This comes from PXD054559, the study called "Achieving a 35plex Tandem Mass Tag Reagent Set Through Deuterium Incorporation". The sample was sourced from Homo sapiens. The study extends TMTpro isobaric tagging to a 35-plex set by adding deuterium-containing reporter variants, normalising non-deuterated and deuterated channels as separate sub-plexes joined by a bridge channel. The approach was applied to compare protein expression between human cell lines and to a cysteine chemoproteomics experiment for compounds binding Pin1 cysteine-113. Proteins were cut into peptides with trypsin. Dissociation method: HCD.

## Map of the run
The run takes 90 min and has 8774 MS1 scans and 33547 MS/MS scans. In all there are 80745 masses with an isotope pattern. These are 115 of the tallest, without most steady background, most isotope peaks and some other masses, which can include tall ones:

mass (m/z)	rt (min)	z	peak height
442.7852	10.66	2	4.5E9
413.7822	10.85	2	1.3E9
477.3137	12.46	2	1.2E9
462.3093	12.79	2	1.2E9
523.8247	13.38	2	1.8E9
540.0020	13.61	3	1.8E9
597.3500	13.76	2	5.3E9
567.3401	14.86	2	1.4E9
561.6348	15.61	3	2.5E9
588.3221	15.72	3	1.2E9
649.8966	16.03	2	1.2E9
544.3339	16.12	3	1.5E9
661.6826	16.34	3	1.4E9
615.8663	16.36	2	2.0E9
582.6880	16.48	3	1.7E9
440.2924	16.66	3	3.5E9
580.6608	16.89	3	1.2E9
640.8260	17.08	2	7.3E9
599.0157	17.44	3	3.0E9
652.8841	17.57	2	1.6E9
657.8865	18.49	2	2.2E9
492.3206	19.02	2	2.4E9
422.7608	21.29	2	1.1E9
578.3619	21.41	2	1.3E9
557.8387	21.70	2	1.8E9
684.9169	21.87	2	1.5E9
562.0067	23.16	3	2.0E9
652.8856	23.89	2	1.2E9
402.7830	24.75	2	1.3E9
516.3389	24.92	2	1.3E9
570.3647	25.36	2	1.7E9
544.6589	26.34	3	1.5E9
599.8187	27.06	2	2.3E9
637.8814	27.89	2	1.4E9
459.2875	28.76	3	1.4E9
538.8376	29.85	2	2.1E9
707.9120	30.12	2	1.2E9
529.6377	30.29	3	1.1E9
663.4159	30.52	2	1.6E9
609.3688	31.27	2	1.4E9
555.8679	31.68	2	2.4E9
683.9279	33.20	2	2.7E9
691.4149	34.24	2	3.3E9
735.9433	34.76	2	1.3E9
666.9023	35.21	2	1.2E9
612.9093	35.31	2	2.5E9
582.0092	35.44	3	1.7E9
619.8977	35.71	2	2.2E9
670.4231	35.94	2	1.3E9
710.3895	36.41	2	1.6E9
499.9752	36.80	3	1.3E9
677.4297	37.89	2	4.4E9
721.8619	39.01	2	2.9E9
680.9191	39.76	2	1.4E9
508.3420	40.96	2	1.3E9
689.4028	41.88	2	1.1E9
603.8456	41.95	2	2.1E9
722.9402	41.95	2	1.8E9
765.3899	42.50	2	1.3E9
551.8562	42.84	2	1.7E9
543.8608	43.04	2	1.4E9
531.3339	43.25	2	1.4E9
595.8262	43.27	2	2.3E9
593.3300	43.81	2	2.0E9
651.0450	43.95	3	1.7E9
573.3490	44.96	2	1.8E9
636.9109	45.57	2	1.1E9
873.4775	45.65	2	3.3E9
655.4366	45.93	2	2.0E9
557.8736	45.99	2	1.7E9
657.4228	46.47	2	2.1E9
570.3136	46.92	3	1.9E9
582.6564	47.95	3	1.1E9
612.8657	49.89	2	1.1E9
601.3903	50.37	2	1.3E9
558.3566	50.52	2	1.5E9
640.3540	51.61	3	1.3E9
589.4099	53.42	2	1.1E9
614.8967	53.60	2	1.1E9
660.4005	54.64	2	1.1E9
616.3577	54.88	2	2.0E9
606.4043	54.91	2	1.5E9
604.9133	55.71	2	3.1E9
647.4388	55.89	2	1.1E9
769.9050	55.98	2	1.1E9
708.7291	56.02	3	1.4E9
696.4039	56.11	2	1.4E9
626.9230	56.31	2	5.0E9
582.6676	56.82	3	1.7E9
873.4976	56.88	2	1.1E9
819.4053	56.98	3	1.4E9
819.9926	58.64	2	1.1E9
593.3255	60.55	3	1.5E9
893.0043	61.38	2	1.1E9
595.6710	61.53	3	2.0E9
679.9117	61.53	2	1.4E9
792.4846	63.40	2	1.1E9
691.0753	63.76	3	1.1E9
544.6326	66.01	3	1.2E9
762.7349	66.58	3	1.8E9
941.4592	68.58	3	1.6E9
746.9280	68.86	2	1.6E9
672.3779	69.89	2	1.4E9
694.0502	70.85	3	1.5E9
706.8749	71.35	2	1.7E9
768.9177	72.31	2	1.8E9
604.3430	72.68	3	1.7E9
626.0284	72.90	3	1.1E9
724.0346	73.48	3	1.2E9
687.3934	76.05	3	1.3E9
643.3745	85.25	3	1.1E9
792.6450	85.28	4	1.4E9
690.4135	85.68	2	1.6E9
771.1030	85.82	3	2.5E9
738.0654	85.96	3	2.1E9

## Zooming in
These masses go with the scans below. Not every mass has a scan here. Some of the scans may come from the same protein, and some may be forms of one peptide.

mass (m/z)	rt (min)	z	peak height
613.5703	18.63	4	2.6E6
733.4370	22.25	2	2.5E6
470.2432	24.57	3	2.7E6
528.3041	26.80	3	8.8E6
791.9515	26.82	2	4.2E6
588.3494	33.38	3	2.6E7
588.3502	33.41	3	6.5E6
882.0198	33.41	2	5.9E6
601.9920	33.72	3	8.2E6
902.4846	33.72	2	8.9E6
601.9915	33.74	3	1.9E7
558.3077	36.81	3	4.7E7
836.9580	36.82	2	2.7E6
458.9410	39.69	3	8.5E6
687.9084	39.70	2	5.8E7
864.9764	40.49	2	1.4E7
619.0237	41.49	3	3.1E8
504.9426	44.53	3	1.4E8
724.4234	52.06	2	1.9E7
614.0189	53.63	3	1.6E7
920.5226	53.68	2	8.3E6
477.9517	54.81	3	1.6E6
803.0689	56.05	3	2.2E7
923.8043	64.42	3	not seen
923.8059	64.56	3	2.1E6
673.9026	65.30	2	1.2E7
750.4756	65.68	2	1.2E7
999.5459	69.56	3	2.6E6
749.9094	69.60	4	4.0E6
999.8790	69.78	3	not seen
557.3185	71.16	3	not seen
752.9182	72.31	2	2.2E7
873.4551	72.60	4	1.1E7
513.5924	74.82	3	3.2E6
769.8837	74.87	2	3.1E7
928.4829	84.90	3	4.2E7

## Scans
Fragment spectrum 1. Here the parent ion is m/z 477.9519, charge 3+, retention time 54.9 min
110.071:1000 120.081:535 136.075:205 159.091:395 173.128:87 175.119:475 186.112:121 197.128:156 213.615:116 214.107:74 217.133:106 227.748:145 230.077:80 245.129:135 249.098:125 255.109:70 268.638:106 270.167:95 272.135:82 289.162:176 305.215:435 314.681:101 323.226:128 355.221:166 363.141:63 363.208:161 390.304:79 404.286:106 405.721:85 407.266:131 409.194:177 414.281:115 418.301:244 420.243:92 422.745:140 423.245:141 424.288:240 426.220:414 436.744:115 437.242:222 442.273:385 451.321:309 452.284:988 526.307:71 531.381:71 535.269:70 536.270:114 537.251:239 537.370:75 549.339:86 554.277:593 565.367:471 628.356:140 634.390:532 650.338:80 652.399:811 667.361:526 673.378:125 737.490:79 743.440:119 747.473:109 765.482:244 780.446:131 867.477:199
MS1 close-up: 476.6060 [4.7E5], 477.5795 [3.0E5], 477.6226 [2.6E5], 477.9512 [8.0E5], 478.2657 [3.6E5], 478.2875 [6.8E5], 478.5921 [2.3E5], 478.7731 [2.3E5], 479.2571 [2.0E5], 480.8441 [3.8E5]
Potential peptides: {"(+304.21)-FISLLQHNR": 0.99}
Interpreted peaks: Imm-H at 110.071, Imm-F at 120.081, y1 at 175.119, y3^2 at 213.615, y2-NH3 at 272.135, y2 at 289.162, whole tag at 305.215, y3-NH3 at 409.194, a1 at 424.288, y3 at 426.220, b1 at 452.284, y4-H2O at 536.270, y4-NH3 at 537.251, a2 at 537.370, y4 at 554.277, b2 at 565.367, b3-H2O at 634.390, y5-NH3 at 650.338, b3 at 652.399, y5 at 667.361, a4 at 737.490, b4-H2O at 747.473, b4 at 765.482, y6 at 780.446, y7 at 867.477

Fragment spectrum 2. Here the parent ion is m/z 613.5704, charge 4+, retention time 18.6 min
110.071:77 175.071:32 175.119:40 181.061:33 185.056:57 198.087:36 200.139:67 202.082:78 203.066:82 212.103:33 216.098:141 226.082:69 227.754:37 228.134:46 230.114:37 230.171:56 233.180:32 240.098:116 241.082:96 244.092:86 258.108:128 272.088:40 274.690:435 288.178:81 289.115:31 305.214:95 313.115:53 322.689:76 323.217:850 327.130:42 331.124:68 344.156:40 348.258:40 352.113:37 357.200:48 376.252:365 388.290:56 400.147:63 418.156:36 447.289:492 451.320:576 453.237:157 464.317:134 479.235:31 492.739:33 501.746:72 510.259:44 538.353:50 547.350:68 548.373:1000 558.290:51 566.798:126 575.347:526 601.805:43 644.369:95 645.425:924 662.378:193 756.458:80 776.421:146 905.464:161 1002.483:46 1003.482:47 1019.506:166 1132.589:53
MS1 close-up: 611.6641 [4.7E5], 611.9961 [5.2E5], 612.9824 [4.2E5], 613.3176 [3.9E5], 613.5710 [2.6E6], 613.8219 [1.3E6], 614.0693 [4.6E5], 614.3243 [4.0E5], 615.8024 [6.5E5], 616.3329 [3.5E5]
Potential peptides: {"(+304.21)-AAQSNENLSDSQQEPPK(+304.21)": 0.99}
Interpreted peaks: int(SD-CO) at 175.071, int(SD-H2O) at 185.056, int(QS-H2O) at 198.087, int(NL-CO) at 200.139, int(SN) at 202.082, int(SD) at 203.066, int(QS) at 216.098, int(NE-H2O) at 226.082, int(NL) at 228.134, int(QE-CO) at 230.114, int(QE-H2O) at 240.098, int(NE) at 244.092, int(QE) at 258.108, y2^2 at 274.690, whole tag at 305.214, int(SNE-H2O) at 313.115, y3^2 at 323.217, int(SNE) at 331.124, int(SQQ) at 344.156, a1 at 348.258, b1 at 376.252, int(SDSQ) at 418.156, b2 at 447.289, y1 at 451.320, a3 at 547.350, y2 at 548.373, b3 at 575.347, b4-H2O at 644.369, y3 at 645.425, b4 at 662.378, y4-H2O at 756.458, b5 at 776.421, b6 at 905.464, b7-NH3 at 1002.483, b7-NH3 iso1 at 1003.482, b7 at 1019.506, b8 at 1132.589

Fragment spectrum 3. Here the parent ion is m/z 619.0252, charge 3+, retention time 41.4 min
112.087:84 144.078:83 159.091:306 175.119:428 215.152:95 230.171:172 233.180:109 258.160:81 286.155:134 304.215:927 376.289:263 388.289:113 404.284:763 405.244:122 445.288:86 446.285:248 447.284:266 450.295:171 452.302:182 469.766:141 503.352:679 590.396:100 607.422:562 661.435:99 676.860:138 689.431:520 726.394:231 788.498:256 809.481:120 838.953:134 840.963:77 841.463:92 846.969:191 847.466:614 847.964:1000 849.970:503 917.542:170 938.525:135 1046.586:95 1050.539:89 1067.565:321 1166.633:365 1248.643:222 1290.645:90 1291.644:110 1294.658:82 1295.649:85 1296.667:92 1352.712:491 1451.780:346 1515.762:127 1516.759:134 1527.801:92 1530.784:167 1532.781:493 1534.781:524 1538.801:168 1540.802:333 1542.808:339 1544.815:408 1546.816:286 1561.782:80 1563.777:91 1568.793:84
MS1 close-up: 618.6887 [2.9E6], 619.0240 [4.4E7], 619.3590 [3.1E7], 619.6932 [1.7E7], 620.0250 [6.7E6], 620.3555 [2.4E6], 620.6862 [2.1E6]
Potential peptides: {"(+304.21)-VVWVEESDK(+304.21)R": 0.99}
Interpreted peaks: Imm-R-NH3 at 112.087, Imm-W at 159.091, y1 at 175.119, int(VW-CO) at 258.160, int(VW) at 286.155, y2^2 at 304.215, a1 at 376.289, b1 at 404.284, y4^2 at 405.244, y5^2 at 469.766, b2 at 503.352, y2-NH3 at 590.396, y2 at 607.422, a3 at 661.435, y8^2 at 676.860, b3 at 689.431, y9^2 at 726.394, b4 at 788.498, y4 at 809.481, b5 at 917.542, y5 at 938.525, b6 at 1046.586, y6-NH3 at 1050.539, y6 at 1067.565, y7 at 1166.633, b8 at 1248.643, y8 at 1352.712, y9 at 1451.780

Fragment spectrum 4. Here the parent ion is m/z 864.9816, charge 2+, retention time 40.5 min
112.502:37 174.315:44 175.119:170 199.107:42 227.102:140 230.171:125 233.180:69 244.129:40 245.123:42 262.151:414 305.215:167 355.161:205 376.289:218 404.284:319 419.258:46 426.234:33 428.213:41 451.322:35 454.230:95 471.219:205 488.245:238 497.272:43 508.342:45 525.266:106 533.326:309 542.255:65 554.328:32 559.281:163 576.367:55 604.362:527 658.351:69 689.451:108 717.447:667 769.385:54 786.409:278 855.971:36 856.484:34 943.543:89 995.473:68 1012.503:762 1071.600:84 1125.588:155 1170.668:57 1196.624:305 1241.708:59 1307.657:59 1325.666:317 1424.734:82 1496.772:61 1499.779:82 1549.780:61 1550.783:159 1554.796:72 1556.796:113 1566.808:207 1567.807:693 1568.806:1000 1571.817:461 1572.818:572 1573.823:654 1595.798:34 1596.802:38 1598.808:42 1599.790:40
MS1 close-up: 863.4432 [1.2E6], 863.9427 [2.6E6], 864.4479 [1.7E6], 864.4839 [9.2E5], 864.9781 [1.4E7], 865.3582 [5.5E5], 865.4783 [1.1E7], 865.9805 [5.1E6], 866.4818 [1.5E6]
Potential peptides: {"(+304.21)-VEALPEQVAPESR": 0.90}
Interpreted peaks: y1 at 175.119, int(PE-CO) at 199.107, int(PE) at 227.102, y2-NH3 at 245.123, y2 at 262.151, whole tag at 305.215, int(PEQ) at 355.161, a1 at 376.289, b1 at 404.284, int(EQVA) at 428.213, int(PEQV) at 454.230, y4-NH3 at 471.219, y4 at 488.245, int(PEQVA) at 525.266, b2 at 533.326, y5-NH3 at 542.255, y5 at 559.281, a3 at 576.367, b3 at 604.362, y6 at 658.351, a4 at 689.451, b4 at 717.447, y7-NH3 at 769.385, y7 at 786.409, precursor-H2O^2 at 855.971, b6 at 943.543, y9-NH3 at 995.473, y9 at 1012.503, b7 at 1071.600, y10 at 1125.588, b8 at 1170.668, y11 at 1196.624, b9 at 1241.708, y12-H2O at 1307.657, y12 at 1325.666

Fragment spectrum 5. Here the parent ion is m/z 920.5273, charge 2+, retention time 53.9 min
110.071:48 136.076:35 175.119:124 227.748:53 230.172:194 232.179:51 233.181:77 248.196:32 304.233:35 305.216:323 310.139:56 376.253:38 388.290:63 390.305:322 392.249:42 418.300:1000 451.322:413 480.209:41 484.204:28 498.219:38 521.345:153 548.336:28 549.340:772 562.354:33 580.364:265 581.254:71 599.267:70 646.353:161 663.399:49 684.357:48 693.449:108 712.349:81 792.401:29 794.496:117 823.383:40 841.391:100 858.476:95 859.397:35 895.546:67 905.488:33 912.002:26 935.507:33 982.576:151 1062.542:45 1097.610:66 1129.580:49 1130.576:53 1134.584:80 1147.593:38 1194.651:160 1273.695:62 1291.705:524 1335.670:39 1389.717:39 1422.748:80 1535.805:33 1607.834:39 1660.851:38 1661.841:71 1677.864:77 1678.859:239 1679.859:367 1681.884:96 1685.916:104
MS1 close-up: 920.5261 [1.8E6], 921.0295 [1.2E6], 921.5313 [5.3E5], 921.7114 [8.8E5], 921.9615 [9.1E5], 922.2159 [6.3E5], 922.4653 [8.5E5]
Potential peptides: {"(+304.21)-LMPPDSTTIEK(+304.21)": 0.99}
Interpreted peaks: whole tag at 305.216, int(PPD) at 310.139, a1 at 390.305, b1 at 418.300, y1 at 451.322, int(PPDST) at 498.219, a2 at 521.345, b2 at 549.340, y2-H2O at 562.354, y2 at 580.364, int(PPDSTT) at 599.267, y9^2 at 646.353, y3 at 693.449, y4 at 794.496, b5 at 858.476, y5 at 895.546, precursor-NH3^2 at 912.002, y6 at 982.576, y7 at 1097.610, b8-H2O at 1129.580, b8-H2O iso1 at 1130.576, b8 at 1147.593, y8 at 1194.651, y9-H2O at 1273.695, y9 at 1291.705, b10 at 1389.717, y10 at 1422.748

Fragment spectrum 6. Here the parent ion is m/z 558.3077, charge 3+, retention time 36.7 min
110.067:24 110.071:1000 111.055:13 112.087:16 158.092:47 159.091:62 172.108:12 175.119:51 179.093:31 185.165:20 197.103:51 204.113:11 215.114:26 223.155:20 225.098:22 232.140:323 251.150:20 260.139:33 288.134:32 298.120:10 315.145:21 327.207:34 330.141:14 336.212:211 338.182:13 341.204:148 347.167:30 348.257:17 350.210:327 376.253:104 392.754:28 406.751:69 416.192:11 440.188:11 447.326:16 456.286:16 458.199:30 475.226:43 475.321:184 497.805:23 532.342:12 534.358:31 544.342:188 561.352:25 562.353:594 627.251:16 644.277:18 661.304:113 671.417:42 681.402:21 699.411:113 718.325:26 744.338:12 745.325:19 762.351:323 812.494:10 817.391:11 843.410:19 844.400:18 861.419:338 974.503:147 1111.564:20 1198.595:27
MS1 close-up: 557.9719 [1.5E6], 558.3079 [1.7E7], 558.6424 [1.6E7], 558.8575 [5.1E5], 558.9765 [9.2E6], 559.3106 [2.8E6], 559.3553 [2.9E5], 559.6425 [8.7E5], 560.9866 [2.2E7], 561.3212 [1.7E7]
Potential peptides: {"(+304.21)-AVSHLVTWQDGR": 0.99}
Interpreted peaks: Imm-H at 110.071, Imm-R-NH3 at 112.087, y1-NH3 at 158.092, Imm-W at 159.091, y1 at 175.119, int(SH-CO) at 197.103, y2-NH3 at 215.114, int(HL-CO) at 223.155, int(SH) at 225.098, y2 at 232.140, int(HL) at 251.150, int(TW-CO) at 260.139, int(TW) at 288.134, int(WQ) at 315.145, y3-NH3 at 330.141, int(SHL) at 338.182, b4-H2O^2 at 341.204, y3 at 347.167, a1 at 348.257, b4^2 at 350.210, b1 at 376.253, b5^2 at 406.751, int(TWQ) at 416.192, a2 at 447.326, b6^2 at 456.286, y4-NH3 at 458.199, y4 at 475.226, b2 at 475.321, b7-H2O^2 at 497.805, a3 at 534.358, b3-H2O at 544.342, b3 at 562.353, y5-NH3 at 644.277, y5 at 661.304, a4 at 671.417, b4-H2O at 681.402, b4 at 699.411, y6-H2O at 744.338, y6-NH3 at 745.325, y6 at 762.351, b5 at 812.494, y7-H2O at 843.410, y7-NH3 at 844.400, y7 at 861.419, y8 at 974.503, y9 at 1111.564, y10 at 1198.595

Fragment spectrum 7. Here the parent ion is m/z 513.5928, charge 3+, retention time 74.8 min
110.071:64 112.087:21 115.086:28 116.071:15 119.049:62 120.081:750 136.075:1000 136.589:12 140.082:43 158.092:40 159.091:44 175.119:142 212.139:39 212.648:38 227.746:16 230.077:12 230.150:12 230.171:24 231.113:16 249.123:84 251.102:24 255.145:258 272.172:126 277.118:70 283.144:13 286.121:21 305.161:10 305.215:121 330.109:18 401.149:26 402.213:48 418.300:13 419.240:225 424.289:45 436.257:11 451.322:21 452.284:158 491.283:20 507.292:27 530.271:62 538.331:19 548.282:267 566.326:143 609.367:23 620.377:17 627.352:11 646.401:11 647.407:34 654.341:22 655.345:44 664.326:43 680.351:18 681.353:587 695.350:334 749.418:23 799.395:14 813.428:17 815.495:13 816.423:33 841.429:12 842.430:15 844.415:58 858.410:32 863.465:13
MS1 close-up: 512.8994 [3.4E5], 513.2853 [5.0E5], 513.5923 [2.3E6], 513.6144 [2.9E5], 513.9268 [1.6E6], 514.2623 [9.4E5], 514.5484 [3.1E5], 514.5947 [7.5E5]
Potential peptides: {"(+304.21)-FNDYFEFPR": 0.99}
Interpreted peaks: Imm-R-NH3 at 112.087, Imm-F at 120.081, Imm-Y at 136.075, y2^2 at 136.589, y1-NH3 at 158.092, y1 at 175.119, int(ND) at 230.077, int(FE-CO) at 249.123, y2-NH3 at 255.145, y2 at 272.172, int(FE) at 277.118, whole tag at 305.215, y3-NH3 at 402.213, y3 at 419.240, a1 at 424.289, b1 at 452.284, y4-H2O at 530.271, a2 at 538.331, y4 at 548.282, b2 at 566.326, b3-NH3 at 664.326, b3 at 681.353, y5 at 695.350, a4 at 816.423, b4 at 844.415, y6 at 858.410

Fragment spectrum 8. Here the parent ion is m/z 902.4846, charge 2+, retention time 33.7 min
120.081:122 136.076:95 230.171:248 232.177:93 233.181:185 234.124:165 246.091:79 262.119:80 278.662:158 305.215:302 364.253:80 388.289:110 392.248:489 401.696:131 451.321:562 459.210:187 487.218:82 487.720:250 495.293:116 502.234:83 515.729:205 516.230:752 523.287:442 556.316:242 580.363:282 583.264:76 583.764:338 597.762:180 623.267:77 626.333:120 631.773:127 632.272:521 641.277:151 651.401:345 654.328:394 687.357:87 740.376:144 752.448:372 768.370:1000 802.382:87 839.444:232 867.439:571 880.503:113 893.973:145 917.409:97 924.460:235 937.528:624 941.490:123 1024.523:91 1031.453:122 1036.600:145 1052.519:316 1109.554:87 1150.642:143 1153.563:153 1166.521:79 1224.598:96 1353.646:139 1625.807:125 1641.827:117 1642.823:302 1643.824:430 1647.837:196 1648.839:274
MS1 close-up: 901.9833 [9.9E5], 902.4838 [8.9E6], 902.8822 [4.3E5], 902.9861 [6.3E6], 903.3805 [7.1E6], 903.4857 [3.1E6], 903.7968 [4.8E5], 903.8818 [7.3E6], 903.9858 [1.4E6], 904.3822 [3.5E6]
Potential peptides: {"(+304.21)-SMMNVGQTAEK(+304.21)": 0.99}
Interpreted peaks: int(MN) at 246.091, whole tag at 305.215, a1 at 364.253, b1 at 392.248, y1 at 451.321, a2 at 495.293, b2 at 523.287, y2 at 580.363, a3 at 626.333, y3 at 651.401, b3 at 654.328, a4 at 740.376, y4 at 752.448, b4 at 768.370, a5 at 839.444, b5 at 867.439, y5 at 880.503, precursor-NH3^2 at 893.973, b6 at 924.460, y6 at 937.528, a7 at 1024.523, y7 at 1036.600, b7 at 1052.519, y8 at 1150.642, b8 at 1153.563, b9 at 1224.598, b10 at 1353.646

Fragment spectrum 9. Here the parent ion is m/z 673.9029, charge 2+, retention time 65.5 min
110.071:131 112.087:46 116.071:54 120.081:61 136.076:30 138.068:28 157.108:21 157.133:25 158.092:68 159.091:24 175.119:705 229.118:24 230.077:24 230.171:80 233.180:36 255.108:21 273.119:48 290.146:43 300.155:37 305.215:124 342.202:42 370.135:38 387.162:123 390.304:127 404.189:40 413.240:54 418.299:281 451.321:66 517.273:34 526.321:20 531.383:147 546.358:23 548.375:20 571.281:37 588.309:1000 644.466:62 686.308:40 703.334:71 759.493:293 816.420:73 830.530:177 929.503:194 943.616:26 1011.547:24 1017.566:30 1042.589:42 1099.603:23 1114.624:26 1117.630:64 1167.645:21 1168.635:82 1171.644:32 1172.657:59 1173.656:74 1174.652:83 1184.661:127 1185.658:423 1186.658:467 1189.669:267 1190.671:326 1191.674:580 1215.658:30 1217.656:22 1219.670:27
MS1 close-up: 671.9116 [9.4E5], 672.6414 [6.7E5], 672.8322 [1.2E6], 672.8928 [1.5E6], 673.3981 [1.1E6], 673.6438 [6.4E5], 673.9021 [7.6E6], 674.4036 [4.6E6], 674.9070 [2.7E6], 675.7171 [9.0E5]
Potential peptides: {"(+304.21)-IILDAINDR": 0.99}
Interpreted peaks: Imm-R-NH3 at 112.087, y1-H2O at 157.108, y1-NH3 at 158.092, y1 at 175.119, int(LD) at 229.118, int(ND) at 230.077, y2-NH3 at 273.119, y2 at 290.146, int(LDA) at 300.155, whole tag at 305.215, int(ILD) at 342.202, y3-NH3 at 387.162, a1 at 390.304, y3 at 404.189, int(ILDA) at 413.240, b1 at 418.299, y4 at 517.273, b2 at 531.383, y5-NH3 at 571.281, y5 at 588.309, b3 at 644.466, y6-NH3 at 686.308, y6 at 703.334, b4 at 759.493, y7 at 816.420, b5 at 830.530, y8 at 929.503, b6 at 943.616

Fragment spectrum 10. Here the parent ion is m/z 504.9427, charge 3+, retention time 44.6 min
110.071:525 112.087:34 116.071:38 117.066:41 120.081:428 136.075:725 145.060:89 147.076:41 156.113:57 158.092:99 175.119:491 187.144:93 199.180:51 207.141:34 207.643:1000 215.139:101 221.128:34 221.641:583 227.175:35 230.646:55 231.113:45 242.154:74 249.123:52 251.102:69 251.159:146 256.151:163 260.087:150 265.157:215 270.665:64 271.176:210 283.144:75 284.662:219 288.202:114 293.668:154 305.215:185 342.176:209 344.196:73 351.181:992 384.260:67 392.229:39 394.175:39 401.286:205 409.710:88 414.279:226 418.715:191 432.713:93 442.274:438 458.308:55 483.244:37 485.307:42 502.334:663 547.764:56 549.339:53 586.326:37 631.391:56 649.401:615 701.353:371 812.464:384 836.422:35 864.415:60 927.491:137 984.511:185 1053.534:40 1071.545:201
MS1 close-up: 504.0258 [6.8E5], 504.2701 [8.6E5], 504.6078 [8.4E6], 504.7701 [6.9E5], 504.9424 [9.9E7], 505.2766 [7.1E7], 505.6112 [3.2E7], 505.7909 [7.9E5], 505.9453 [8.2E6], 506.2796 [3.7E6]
Potential peptides: {"(+304.21)-HSGDYFTLLR": 0.99}
Interpreted peaks: Imm-H at 110.071, Imm-R-NH3 at 112.087, int(SG-CO) at 117.066, Imm-F at 120.081, Imm-Y at 136.075, int(SG) at 145.060, y1-NH3 at 158.092, y1 at 175.119, int(TL-CO) at 187.144, int(LL-CO) at 199.180, int(TL) at 215.139, int(FT-CO) at 221.128, b1^2 at 221.641, int(LL) at 227.175, int(FT-H2O) at 231.113, int(FT) at 249.123, b2-H2O^2 at 256.151, int(SGD) at 260.087, b2^2 at 265.157, y2-NH3 at 271.176, b3-H2O^2 at 284.662, y2 at 288.202, b3^2 at 293.668, whole tag at 305.215, b4-H2O^2 at 342.176, b4^2 at 351.181, y3-NH3 at 384.260, y3 at 401.286, a1 at 414.279, b5^2 at 432.713, b1 at 442.274, y4-NH3 at 485.307, y4 at 502.334, b7-H2O^2 at 547.764, b3 at 586.326, y5-H2O at 631.391, y5 at 649.401, b4 at 701.353, y6 at 812.464, a5 at 836.422, b5 at 864.415, y7 at 927.491, y8 at 984.511, y9-H2O at 1053.534, y9 at 1071.545

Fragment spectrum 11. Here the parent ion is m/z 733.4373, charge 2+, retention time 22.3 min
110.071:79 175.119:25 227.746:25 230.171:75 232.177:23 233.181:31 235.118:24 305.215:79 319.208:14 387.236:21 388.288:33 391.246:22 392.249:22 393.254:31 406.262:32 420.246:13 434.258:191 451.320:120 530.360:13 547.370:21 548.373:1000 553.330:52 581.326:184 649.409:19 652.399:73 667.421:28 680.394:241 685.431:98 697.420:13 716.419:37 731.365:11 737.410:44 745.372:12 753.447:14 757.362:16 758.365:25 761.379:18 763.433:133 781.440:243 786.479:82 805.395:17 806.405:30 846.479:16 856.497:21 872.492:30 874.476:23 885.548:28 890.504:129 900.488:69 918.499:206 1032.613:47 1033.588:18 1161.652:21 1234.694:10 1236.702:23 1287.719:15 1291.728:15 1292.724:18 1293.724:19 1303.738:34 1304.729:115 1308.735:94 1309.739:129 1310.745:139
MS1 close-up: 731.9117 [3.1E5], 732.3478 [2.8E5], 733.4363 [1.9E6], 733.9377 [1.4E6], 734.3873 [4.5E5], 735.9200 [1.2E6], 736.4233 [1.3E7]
Potential peptides: {"(+304.21)-EFVTHPK(+304.21)": 0.99}
Interpreted peaks: Imm-H at 110.071, int(HP) at 235.118, whole tag at 305.215, a1 at 406.262, b1 at 434.258, y1 at 451.320, y2-H2O at 530.360, y2 at 548.373, a2 at 553.330, b2 at 581.326, a3 at 652.399, y3-H2O at 667.421, b3 at 680.394, y3 at 685.431, a4 at 753.447, b4-H2O at 763.433, b4 at 781.440, y4 at 786.479, y5 at 885.548, a5 at 890.504, b5-H2O at 900.488, b5 at 918.499, y6 at 1032.613

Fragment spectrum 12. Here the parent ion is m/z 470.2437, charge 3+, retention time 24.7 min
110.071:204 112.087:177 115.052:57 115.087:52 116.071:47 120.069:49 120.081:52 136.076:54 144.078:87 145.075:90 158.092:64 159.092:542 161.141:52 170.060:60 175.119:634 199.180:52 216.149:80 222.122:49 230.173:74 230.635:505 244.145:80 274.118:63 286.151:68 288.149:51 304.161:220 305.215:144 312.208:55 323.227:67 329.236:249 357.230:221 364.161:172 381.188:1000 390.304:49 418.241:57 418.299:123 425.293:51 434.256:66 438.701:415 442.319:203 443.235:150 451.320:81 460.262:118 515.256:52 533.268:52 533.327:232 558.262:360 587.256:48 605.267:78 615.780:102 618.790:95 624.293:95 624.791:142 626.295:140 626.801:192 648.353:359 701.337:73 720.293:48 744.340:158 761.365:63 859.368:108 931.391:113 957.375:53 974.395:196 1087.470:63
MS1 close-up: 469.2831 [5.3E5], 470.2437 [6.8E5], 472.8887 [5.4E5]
Potential peptides: {"(+304.21)-LDDWDRER": 0.99}
Interpreted peaks: Imm-R-NH3 at 112.087, y1-NH3 at 158.092, Imm-W at 159.092, y1 at 175.119, y3-NH3^2 at 222.122, y3^2 at 230.635, y2-H2O at 286.151, y4^2 at 288.149, y2 at 304.161, whole tag at 305.215, y5^2 at 381.188, a1 at 390.304, b1 at 418.299, y6^2 at 438.701, y3-NH3 at 443.235, y3 at 460.262, b2 at 533.327, y4-NH3 at 558.262, int(WDRE) at 587.256, b3 at 648.353, y5-NH3 at 744.340, y5 at 761.365, y6-NH3 at 859.368, y7-NH3 at 974.395

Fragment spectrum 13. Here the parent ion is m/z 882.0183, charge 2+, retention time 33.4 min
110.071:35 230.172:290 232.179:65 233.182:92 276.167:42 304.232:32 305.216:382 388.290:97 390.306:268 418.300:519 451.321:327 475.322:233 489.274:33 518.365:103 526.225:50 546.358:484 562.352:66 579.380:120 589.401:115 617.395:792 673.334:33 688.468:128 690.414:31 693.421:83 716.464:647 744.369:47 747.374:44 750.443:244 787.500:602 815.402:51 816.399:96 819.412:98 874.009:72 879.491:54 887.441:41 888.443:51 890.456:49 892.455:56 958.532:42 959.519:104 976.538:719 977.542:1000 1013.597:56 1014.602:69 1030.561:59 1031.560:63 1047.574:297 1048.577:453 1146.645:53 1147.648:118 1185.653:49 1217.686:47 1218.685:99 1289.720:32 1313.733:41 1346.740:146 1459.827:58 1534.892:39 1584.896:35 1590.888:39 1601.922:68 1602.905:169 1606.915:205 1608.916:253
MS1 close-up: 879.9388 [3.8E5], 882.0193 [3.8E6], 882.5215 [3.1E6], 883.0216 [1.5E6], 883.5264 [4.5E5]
Potential peptides: {"(+304.21)-LGAAVAPEGNQK(+304.21)": 0.99}
Interpreted peaks: whole tag at 305.216, a1 at 390.306, b1 at 418.300, y1 at 451.321, b2 at 475.322, a3 at 518.365, int(PEGNQ) at 526.225, b3 at 546.358, y2-NH3 at 562.352, y2 at 579.380, a4 at 589.401, b4 at 617.395, a5 at 688.468, y3 at 693.421, b5 at 716.464, y4 at 750.443, b6 at 787.500, y5 at 879.491, y6-H2O at 958.532, y6-NH3 at 959.519, y6 at 976.538, b8 at 1013.597, b8 iso1 at 1014.602, y7 at 1047.574, y8 at 1146.645, y9 at 1217.686

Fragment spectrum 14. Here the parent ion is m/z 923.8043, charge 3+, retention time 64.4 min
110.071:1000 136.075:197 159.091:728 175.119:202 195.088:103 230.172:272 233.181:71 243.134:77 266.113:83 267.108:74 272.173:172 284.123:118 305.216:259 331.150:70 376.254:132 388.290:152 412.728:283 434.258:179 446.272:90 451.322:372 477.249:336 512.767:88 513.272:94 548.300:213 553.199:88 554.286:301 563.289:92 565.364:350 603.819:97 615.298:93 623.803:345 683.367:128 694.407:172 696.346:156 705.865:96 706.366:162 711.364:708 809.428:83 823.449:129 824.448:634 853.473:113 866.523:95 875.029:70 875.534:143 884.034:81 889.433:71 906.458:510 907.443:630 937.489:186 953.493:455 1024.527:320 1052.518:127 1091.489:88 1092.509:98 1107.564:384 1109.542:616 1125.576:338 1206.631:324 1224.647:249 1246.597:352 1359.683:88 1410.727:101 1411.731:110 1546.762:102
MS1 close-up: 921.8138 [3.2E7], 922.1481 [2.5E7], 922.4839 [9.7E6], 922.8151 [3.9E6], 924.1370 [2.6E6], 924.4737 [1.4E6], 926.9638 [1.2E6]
Potential peptides: {"(+304.21)-ENYLEATVWIHGDNEENK(+304.21)": 0.99}
Interpreted peaks: Imm-H at 110.071, Imm-Y at 136.075, Imm-W at 159.091, int(HG) at 195.088, int(LE) at 243.134, whole tag at 305.216, b1 at 434.258, y1 at 451.322, b2 at 548.300, y2 at 565.364, y8^2 at 623.803, a3 at 683.367, y3 at 694.407, b3 at 711.364, y4 at 823.449, b4 at 824.448, y5 at 937.489, b5 at 953.493, b6 at 1024.527, y6 at 1052.518, y7-NH3 at 1092.509, b7-H2O at 1107.564, y7 at 1109.542, b7 at 1125.576, b8-H2O at 1206.631, b8 at 1224.647, y8 at 1246.597, y9 at 1359.683, b9 at 1410.727, b9 iso1 at 1411.731

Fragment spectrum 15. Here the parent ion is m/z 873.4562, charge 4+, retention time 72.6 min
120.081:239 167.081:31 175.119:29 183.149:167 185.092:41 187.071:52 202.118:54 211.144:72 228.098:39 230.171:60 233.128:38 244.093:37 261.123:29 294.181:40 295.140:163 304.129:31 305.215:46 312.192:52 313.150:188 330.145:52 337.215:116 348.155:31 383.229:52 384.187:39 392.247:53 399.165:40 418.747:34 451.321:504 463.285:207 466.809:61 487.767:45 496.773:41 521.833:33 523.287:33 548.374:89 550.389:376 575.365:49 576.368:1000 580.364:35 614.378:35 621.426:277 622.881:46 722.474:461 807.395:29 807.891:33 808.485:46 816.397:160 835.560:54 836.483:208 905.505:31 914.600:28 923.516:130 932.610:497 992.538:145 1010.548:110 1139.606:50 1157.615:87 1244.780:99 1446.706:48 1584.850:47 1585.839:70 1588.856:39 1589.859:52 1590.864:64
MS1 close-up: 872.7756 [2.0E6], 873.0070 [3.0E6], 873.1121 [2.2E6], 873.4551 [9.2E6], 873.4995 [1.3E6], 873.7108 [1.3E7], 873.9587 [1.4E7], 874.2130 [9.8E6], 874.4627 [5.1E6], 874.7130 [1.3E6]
Potential peptides: {"(+304.21)-SALPYSSFSSDQGLGESSAAPSQPITAVK(+304.21)": 0.90}
Interpreted peaks: Imm-F at 120.081, int(PS-H2O) at 167.081, int(LP-CO) at 183.149, int(PS) at 185.092, int(GE) at 187.071, int(LP) at 211.144, int(PY-CO) at 233.128, int(DQ) at 244.093, int(PY) at 261.123, int(PIT-H2O) at 294.181, int(PSQ-H2O) at 295.140, whole tag at 305.215, int(PIT) at 312.192, int(PSQ) at 313.150, int(PYS-H2O) at 330.145, int(PYS) at 348.155, int(PITA) at 383.229, int(APSQ) at 384.187, b1 at 392.247, y1 at 451.321, b2 at 463.285, y6^2 at 466.809, y7-H2O^2 at 521.833, int(PSQPI) at 523.287, a3 at 548.374, y2 at 550.389, b3 at 576.368, y3 at 621.426, y9^2 at 622.881, y4 at 722.474, a5 at 808.485, y5 at 835.560, b5 at 836.483, b6-H2O at 905.505, y6-H2O at 914.600, b6 at 923.516, y6 at 932.610, b7-H2O at 992.538, b7 at 1010.548, b8-H2O at 1139.606, b8 at 1157.615, b11 at 1446.706

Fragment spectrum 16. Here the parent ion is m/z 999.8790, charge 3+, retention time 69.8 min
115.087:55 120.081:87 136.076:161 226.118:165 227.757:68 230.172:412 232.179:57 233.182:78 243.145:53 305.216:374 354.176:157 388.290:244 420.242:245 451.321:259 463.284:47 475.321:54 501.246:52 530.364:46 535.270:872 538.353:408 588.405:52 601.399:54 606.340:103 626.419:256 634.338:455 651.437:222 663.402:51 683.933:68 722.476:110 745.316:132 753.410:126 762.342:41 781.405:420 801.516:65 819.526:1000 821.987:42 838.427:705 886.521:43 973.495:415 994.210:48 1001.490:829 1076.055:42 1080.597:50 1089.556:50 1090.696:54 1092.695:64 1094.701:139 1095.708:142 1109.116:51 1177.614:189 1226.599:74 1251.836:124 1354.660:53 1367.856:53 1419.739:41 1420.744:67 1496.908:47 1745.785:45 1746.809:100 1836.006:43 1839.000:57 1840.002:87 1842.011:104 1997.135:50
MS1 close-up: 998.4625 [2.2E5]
Potential peptides: {"(+304.21)-DDVFGYPQQFEDK(+304.21)PALSK(+304.21) picked at isotope +1": 0.90}
Interpreted peaks: Imm-F at 120.081, Imm-Y at 136.076, int(PQ) at 226.118, whole tag at 305.216, int(PQQ) at 354.176, b1 at 420.242, y1 at 451.321, int(PQQF) at 501.246, int(K(+304.21)P) at 530.364, b2 at 535.270, y2 at 538.353, int(K(+304.21)PA) at 601.399, a3 at 606.340, y6^2 at 626.419, b3 at 634.338, y3 at 651.437, y7^2 at 683.933, y4 at 722.476, int(PQQFED) at 745.316, a4 at 753.410, b4 at 781.405, y5-H2O at 801.516, y5 at 819.526, y9^2 at 821.987, b5 at 838.427, a6 at 973.495, b6 at 1001.490, b13^2 at 1089.556, b8 at 1226.599, y6 at 1251.836, b9 at 1354.660, b12 at 1745.785

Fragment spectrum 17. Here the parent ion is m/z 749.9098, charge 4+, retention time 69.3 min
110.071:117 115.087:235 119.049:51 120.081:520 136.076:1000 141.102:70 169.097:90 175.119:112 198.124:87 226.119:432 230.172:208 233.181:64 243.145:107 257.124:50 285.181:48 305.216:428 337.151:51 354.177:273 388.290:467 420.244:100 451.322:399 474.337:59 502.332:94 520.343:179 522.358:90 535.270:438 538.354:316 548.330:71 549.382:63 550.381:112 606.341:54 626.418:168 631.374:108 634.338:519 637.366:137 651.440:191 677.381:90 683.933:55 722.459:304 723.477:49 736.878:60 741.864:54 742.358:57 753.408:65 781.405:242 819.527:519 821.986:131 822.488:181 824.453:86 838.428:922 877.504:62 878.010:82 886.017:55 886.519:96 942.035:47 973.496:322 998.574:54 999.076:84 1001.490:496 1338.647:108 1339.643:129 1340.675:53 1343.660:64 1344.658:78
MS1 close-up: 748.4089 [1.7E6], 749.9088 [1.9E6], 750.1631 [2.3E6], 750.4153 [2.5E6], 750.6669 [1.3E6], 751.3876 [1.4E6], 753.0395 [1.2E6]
Potential peptides: {"(+304.21)-DDVFGYPQQFEDK(+304.21)PALSK(+304.21)": 0.99}
Interpreted peaks: Imm-F at 120.081, Imm-Y at 136.076, int(PA-CO) at 141.102, int(PA) at 169.097, int(PQ-CO) at 198.124, int(PQ) at 226.119, int(QQ) at 257.124, whole tag at 305.216, int(PQQ) at 354.177, b1 at 420.244, y1 at 451.322, y2-H2O at 520.343, b2 at 535.270, y2 at 538.354, y9^3 at 548.330, a3 at 606.341, y6^2 at 626.418, b3 at 634.338, y3 at 651.440, int(EDK(+304.21)) at 677.381, y7^2 at 683.933, a4 at 753.408, b4 at 781.405, y5 at 819.527, y9^2 at 821.986, y9^2 iso1 at 822.488, int(FEDK(+304.21)) at 824.453, b5 at 838.428, y10-NH3^2 at 877.504, y10-NH3^2 iso1 at 878.010, y10^2 at 886.017, y10^2 iso1 at 886.519, a6 at 973.496, y12^2 at 998.574, y12^2 iso1 at 999.076, b6 at 1001.490

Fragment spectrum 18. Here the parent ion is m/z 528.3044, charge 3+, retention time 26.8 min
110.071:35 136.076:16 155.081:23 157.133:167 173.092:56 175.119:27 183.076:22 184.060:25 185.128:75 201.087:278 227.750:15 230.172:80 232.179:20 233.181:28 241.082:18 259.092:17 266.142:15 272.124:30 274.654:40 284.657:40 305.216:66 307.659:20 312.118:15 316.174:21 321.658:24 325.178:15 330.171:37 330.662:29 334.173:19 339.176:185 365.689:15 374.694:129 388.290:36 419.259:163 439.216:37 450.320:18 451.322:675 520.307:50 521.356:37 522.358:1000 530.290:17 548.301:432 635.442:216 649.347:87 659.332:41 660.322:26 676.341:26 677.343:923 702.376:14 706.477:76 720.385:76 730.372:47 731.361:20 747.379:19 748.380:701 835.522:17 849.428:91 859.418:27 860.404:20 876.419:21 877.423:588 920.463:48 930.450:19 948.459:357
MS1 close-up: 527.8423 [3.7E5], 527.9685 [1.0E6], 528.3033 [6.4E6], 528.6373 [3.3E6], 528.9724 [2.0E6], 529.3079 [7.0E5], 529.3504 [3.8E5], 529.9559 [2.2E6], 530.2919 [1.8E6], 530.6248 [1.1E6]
Potential peptides: {"(+304.21)-NEEAEALAK(+304.21)": 0.99}
Interpreted peaks: int(AL-CO) at 157.133, int(EA-CO) at 173.092, int(EA-H2O) at 183.076, int(AL) at 185.128, int(EA) at 201.087, int(EE-H2O) at 241.082, int(EE) at 259.092, int(AEA) at 272.124, whole tag at 305.216, b1 at 419.259, y1 at 451.322, a2 at 520.307, y2 at 522.358, b2-H2O at 530.290, b2 at 548.301, y3 at 635.442, a3 at 649.347, b3-H2O at 659.332, b3-NH3 at 660.322, b3 at 677.343, y4 at 706.477, a4 at 720.385, b4-H2O at 730.372, b4-NH3 at 731.361, b4 at 748.380, y5 at 835.522, a5 at 849.428, b5-H2O at 859.418, b5-NH3 at 860.404, b5 at 877.423, a6 at 920.463, b6-H2O at 930.450, b6 at 948.459

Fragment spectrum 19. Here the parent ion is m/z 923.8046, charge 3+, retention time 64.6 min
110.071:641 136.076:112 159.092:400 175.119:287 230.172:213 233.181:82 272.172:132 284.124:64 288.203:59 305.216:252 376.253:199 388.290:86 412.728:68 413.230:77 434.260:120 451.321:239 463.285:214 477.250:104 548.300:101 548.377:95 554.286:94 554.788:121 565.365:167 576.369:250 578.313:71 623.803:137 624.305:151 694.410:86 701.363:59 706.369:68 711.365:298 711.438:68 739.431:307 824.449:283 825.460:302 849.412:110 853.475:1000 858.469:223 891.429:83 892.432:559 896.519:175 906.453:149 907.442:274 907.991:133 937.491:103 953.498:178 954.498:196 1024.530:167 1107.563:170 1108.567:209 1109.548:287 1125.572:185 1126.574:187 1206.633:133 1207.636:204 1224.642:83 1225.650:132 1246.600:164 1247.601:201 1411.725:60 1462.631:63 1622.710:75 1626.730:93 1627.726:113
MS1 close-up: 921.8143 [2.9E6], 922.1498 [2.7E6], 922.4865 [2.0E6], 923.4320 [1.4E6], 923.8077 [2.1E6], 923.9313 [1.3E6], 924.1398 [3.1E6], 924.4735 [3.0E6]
Same precursor as scan 14 and at about the same time. The peaks in common include scan 14's b8, y1, y2, y3, y5, y7, y8 and y8^2.
Potential peptides: {"(+304.21)-ENYLEATVWIHGDNEENK(+304.21)": 0.99}
Interpreted peaks: Imm-H at 110.071, Imm-Y at 136.076, Imm-W at 159.092, whole tag at 305.216, b1 at 434.260, y1 at 451.321, b2 at 548.300, y2 at 565.365, y8^2 at 623.803, y8^2 iso1 at 624.305, y3 at 694.410, b3 at 711.365, b4 at 824.449, y5 at 937.491, b5 at 953.498, b5 iso1 at 954.498, b6 at 1024.530, b7-H2O at 1107.563, b7-H2O iso1 at 1108.567, y7 at 1109.548, b7 at 1125.572, b7 iso1 at 1126.574, b8-H2O at 1206.633, b8 at 1224.642, y8 at 1246.600, y8 iso1 at 1247.601

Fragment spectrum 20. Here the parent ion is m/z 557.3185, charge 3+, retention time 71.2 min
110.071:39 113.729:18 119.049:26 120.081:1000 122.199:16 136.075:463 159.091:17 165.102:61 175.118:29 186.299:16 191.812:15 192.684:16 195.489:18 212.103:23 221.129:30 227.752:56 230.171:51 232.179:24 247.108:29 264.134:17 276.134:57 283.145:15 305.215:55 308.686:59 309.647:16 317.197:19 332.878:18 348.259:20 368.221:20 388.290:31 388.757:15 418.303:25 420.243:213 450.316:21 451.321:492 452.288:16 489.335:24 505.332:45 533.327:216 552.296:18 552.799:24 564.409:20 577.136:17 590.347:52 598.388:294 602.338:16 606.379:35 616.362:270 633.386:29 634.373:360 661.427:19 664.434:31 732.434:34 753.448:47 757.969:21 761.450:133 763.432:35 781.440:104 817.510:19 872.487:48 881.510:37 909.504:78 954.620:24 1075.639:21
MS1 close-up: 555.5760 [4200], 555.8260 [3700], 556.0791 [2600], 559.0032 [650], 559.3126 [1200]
Potential peptides: {"(+304.21)-DITFQYFK(+304.21)": 0.99}
Interpreted peaks: Imm-F at 120.081, Imm-Y at 136.075, int(FQ) at 276.134, whole tag at 305.215, b1 at 420.243, y1 at 451.321, a2 at 505.332, b2 at 533.327, y2 at 598.388, a3 at 606.379, b3-H2O at 616.362, b3 at 634.373, a4 at 753.448, y3 at 761.450, b4-H2O at 763.432, b4 at 781.440, y4-NH3 at 872.487, a5 at 881.510, b5 at 909.504

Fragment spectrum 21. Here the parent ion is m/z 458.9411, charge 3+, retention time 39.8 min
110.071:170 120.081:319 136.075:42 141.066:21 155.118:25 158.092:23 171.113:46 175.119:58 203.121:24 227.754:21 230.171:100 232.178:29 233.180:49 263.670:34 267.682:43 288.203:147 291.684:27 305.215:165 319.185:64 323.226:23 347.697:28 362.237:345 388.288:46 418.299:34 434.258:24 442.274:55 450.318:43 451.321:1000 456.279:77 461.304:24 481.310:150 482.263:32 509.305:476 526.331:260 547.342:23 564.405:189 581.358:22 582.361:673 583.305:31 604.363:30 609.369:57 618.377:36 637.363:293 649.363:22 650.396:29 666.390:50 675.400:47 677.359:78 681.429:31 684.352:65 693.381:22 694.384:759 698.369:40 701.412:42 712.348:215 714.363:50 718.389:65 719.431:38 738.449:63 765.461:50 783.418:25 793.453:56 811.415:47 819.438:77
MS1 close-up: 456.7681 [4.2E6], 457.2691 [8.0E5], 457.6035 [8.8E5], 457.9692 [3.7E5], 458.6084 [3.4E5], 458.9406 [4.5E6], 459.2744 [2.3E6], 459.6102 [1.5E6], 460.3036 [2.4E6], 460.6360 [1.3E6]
Potential peptides: {"(+304.21)-GFQGVMK(+304.21)": 0.99}
Interpreted peaks: Imm-F at 120.081, y2^2 at 291.684, whole tag at 305.215, b1 at 362.237, y1 at 451.321, a2 at 481.310, b2 at 509.305, y2 at 582.361, a3 at 609.369, b3 at 637.363, a4 at 666.390, b4-NH3 at 677.359, y3 at 681.429, b4 at 694.384, y4 at 738.449, a5 at 765.461, b5 at 793.453

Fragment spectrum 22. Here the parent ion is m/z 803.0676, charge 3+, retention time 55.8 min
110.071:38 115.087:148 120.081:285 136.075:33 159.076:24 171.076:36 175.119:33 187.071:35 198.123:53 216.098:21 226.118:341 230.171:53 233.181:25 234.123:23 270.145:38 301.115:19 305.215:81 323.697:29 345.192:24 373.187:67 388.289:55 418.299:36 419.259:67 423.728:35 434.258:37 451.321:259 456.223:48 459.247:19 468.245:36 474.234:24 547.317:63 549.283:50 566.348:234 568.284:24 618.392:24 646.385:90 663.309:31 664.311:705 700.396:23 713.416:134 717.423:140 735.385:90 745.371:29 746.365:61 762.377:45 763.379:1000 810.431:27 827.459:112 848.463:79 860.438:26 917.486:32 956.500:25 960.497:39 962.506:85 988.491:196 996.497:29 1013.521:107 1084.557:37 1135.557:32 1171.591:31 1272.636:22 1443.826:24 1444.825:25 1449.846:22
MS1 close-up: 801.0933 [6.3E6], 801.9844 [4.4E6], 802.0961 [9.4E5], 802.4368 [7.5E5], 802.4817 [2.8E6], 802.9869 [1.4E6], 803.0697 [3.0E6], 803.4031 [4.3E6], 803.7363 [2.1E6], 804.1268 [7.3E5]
Potential peptides: {"(+304.21)-EDDVPQFTSAGENFDK(+304.21)": 0.99}
Interpreted peaks: Imm-F at 120.081, int(SA) at 159.076, int(GE) at 187.071, int(PQ-CO) at 198.123, int(SAG) at 216.098, int(PQ) at 226.118, int(GEN) at 301.115, whole tag at 305.215, int(PQF) at 373.187, b1 at 434.258, y1 at 451.321, int(PQFT) at 474.234, b2 at 549.283, y2 at 566.348, b3 at 664.311, y3 at 713.416, a4 at 735.385, b4-H2O at 745.371, b4 at 763.379, y4-NH3 at 810.431, y4 at 827.459, b5 at 860.438, y5 at 956.500, a6 at 960.497, b6 at 988.491, y6-NH3 at 996.497, y6 at 1013.521, y7 at 1084.557, b7 at 1135.557, y8 at 1171.591, y9 at 1272.636

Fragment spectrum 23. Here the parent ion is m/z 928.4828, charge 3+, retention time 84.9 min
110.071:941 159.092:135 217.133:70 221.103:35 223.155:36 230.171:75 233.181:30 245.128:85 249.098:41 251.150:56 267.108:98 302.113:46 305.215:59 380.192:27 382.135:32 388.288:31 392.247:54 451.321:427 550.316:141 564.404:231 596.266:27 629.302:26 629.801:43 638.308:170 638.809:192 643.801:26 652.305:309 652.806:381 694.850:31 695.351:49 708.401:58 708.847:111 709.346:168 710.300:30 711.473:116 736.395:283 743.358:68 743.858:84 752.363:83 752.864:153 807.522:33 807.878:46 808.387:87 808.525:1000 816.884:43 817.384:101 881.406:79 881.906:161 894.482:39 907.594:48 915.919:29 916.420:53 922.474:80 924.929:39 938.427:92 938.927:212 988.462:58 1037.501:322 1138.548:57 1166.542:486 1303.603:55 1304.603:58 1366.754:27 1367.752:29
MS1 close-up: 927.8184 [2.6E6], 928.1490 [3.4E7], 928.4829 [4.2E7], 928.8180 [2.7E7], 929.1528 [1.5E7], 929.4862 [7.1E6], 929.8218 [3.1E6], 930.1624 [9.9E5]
Potential peptides: {"(+304.21)-SGTWWDEHLSEENVPFIK(+304.21) picked at isotope +1": 0.98}
Interpreted peaks: Imm-H at 110.071, Imm-W at 159.092, int(PF-CO) at 217.133, int(HL-CO) at 223.155, int(PF) at 245.128, int(EH-H2O) at 249.098, int(HL) at 251.150, int(EH) at 267.108, int(WD) at 302.113, whole tag at 305.215, int(EHL) at 380.192, int(DEH) at 382.135, b1 at 392.247, y1 at 451.321, b3 at 550.316, y2 at 564.404, b8^2 at 652.305, b8^2 iso1 at 652.806, a4 at 708.401, b9^2 at 708.847, b9^2 iso1 at 709.346, y3 at 711.473, b4 at 736.395, b10-H2O^2 at 743.358, b10-H2O^2 iso1 at 743.858, b10^2 at 752.363, b10^2 iso1 at 752.864, b11-H2O^2 at 807.878, b11-H2O^2 iso1 at 808.387, y4 at 808.525, b11^2 at 816.884, b11^2 iso1 at 817.384, b12^2 at 881.406, b12^2 iso1 at 881.906, a5 at 894.482, y5 at 907.594, b5 at 922.474, b13^2 at 938.427, b13^2 iso1 at 938.927, b6 at 1037.501, a7 at 1138.548, b7 at 1166.542, b8 at 1303.603, b8 iso1 at 1304.603, y9 at 1366.754, y9 iso1 at 1367.752

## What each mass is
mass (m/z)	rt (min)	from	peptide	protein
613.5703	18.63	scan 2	(+304.21)-AAQSNENLSDSQQEPPK(+304.21)	YLPM1
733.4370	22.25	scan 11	(+304.21)-EFVTHPK(+304.21)	LAP3
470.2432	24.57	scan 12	(+304.21)-LDDWDRER	YLPM1
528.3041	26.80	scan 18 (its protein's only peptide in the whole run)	(+304.21)-NEEAEALAK(+304.21)	RAB23 (rests on one peptide)
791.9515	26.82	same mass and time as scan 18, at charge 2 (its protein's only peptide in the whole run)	(+304.21)-NEEAEALAK(+304.21)	RAB23 (rests on one peptide)
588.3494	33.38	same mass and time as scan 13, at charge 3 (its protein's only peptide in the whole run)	(+304.21)-LGAAVAPEGNQK(+304.21)	DMAC2 (rests on one peptide)
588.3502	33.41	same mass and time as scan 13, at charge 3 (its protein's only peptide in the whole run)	(+304.21)-LGAAVAPEGNQK(+304.21)	DMAC2 (rests on one peptide)
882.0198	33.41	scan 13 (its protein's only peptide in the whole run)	(+304.21)-LGAAVAPEGNQK(+304.21)	DMAC2 (rests on one peptide)
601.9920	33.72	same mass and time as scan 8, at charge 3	(+304.21)-SMMNVGQTAEK(+304.21)	NACC1
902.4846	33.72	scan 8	(+304.21)-SMMNVGQTAEK(+304.21)	NACC1
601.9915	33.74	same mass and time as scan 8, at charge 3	(+304.21)-SMMNVGQTAEK(+304.21)	NACC1
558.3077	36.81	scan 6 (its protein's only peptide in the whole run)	(+304.21)-AVSHLVTWQDGR	SHPK (rests on one peptide)
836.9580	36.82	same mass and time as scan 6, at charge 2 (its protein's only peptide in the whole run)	(+304.21)-AVSHLVTWQDGR	SHPK (rests on one peptide)
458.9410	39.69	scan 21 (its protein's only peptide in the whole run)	(+304.21)-GFQGVMK(+304.21)	MRPL3 (rests on one peptide)
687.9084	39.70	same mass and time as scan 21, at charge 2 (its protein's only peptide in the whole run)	(+304.21)-GFQGVMK(+304.21)	MRPL3 (rests on one peptide)
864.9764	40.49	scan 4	(+304.21)-VEALPEQVAPESR	NACC1
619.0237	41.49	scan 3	(+304.21)-VVWVEESDK(+304.21)R	DDX3X
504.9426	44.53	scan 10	(+304.21)-HSGDYFTLLR	USP9X
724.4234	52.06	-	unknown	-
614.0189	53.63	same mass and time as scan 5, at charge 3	(+304.21)-LMPPDSTTIEK(+304.21)	USP9X
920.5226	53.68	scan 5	(+304.21)-LMPPDSTTIEK(+304.21)	USP9X
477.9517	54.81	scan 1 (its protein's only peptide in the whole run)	(+304.21)-FISLLQHNR	TGDS (rests on one peptide)
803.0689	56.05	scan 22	(+304.21)-EDDVPQFTSAGENFDK(+304.21)	LAP3
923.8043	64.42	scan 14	(+304.21)-ENYLEATVWIHGDNEENK(+304.21)	DIS3
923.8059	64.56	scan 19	(+304.21)-ENYLEATVWIHGDNEENK(+304.21)	DIS3
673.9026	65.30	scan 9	(+304.21)-IILDAINDR	YLPM1
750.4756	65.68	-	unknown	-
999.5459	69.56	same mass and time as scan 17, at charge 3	(+304.21)-DDVFGYPQQFEDK(+304.21)PALSK(+304.21)	USP9X
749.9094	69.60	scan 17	(+304.21)-DDVFGYPQQFEDK(+304.21)PALSK(+304.21)	USP9X
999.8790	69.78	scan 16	(+304.21)-DDVFGYPQQFEDK(+304.21)PALSK(+304.21) picked at isotope +1	USP9X
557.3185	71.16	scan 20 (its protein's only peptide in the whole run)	(+304.21)-DITFQYFK(+304.21)	RCAN1 (rests on one peptide)
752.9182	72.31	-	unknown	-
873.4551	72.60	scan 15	(+304.21)-SALPYSSFSSDQGLGESSAAPSQPITAVK(+304.21)	YLPM1
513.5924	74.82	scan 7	(+304.21)-FNDYFEFPR	USP9X (or a close relative)
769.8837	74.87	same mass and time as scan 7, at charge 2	(+304.21)-FNDYFEFPR	USP9X (or a close relative)
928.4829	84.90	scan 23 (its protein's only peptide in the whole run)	(+304.21)-SGTWWDEHLSEENVPFIK(+304.21) picked at isotope +1	MRPL3 (rests on one peptide)

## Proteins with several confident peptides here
- Scans 2, 9, 12 and 15: 4 peptides of YLP motif-containing protein 1 (YLPM1, P49750). These scans cover residues 707-735, 895-911, 1218-1225 and 1929-1937 of its 2146 residues.
- Scans 4 and 8: 2 peptides of Nucleus accumbens-associated protein 1 (NACC1, Q96RE7). These scans cover residues 308-331 of its 527 residues.
- Scans 5, 7, 10, 16 and 17: 4 peptides of Ubiquitin carboxyl-terminal hydrolase 9X (USP9X, Q93008). These scans cover residues 1046-1056, 1371-1380, 1615-1632 and 1812-1820 of its 2554 residues. 1 of the peptides could also come from a close relative.
- Scans 11 and 22: 2 peptides of Cytosol aminopeptidase (LAP3, P28838). These scans cover residues 46-61 and 470-476 of its 519 residues.
- Scans 21 and 23: 2 peptides of Large ribosomal subunit protein uL3m (MRPL3, P09001). These scans cover residues 45-62 and 214-220 of its 348 residues.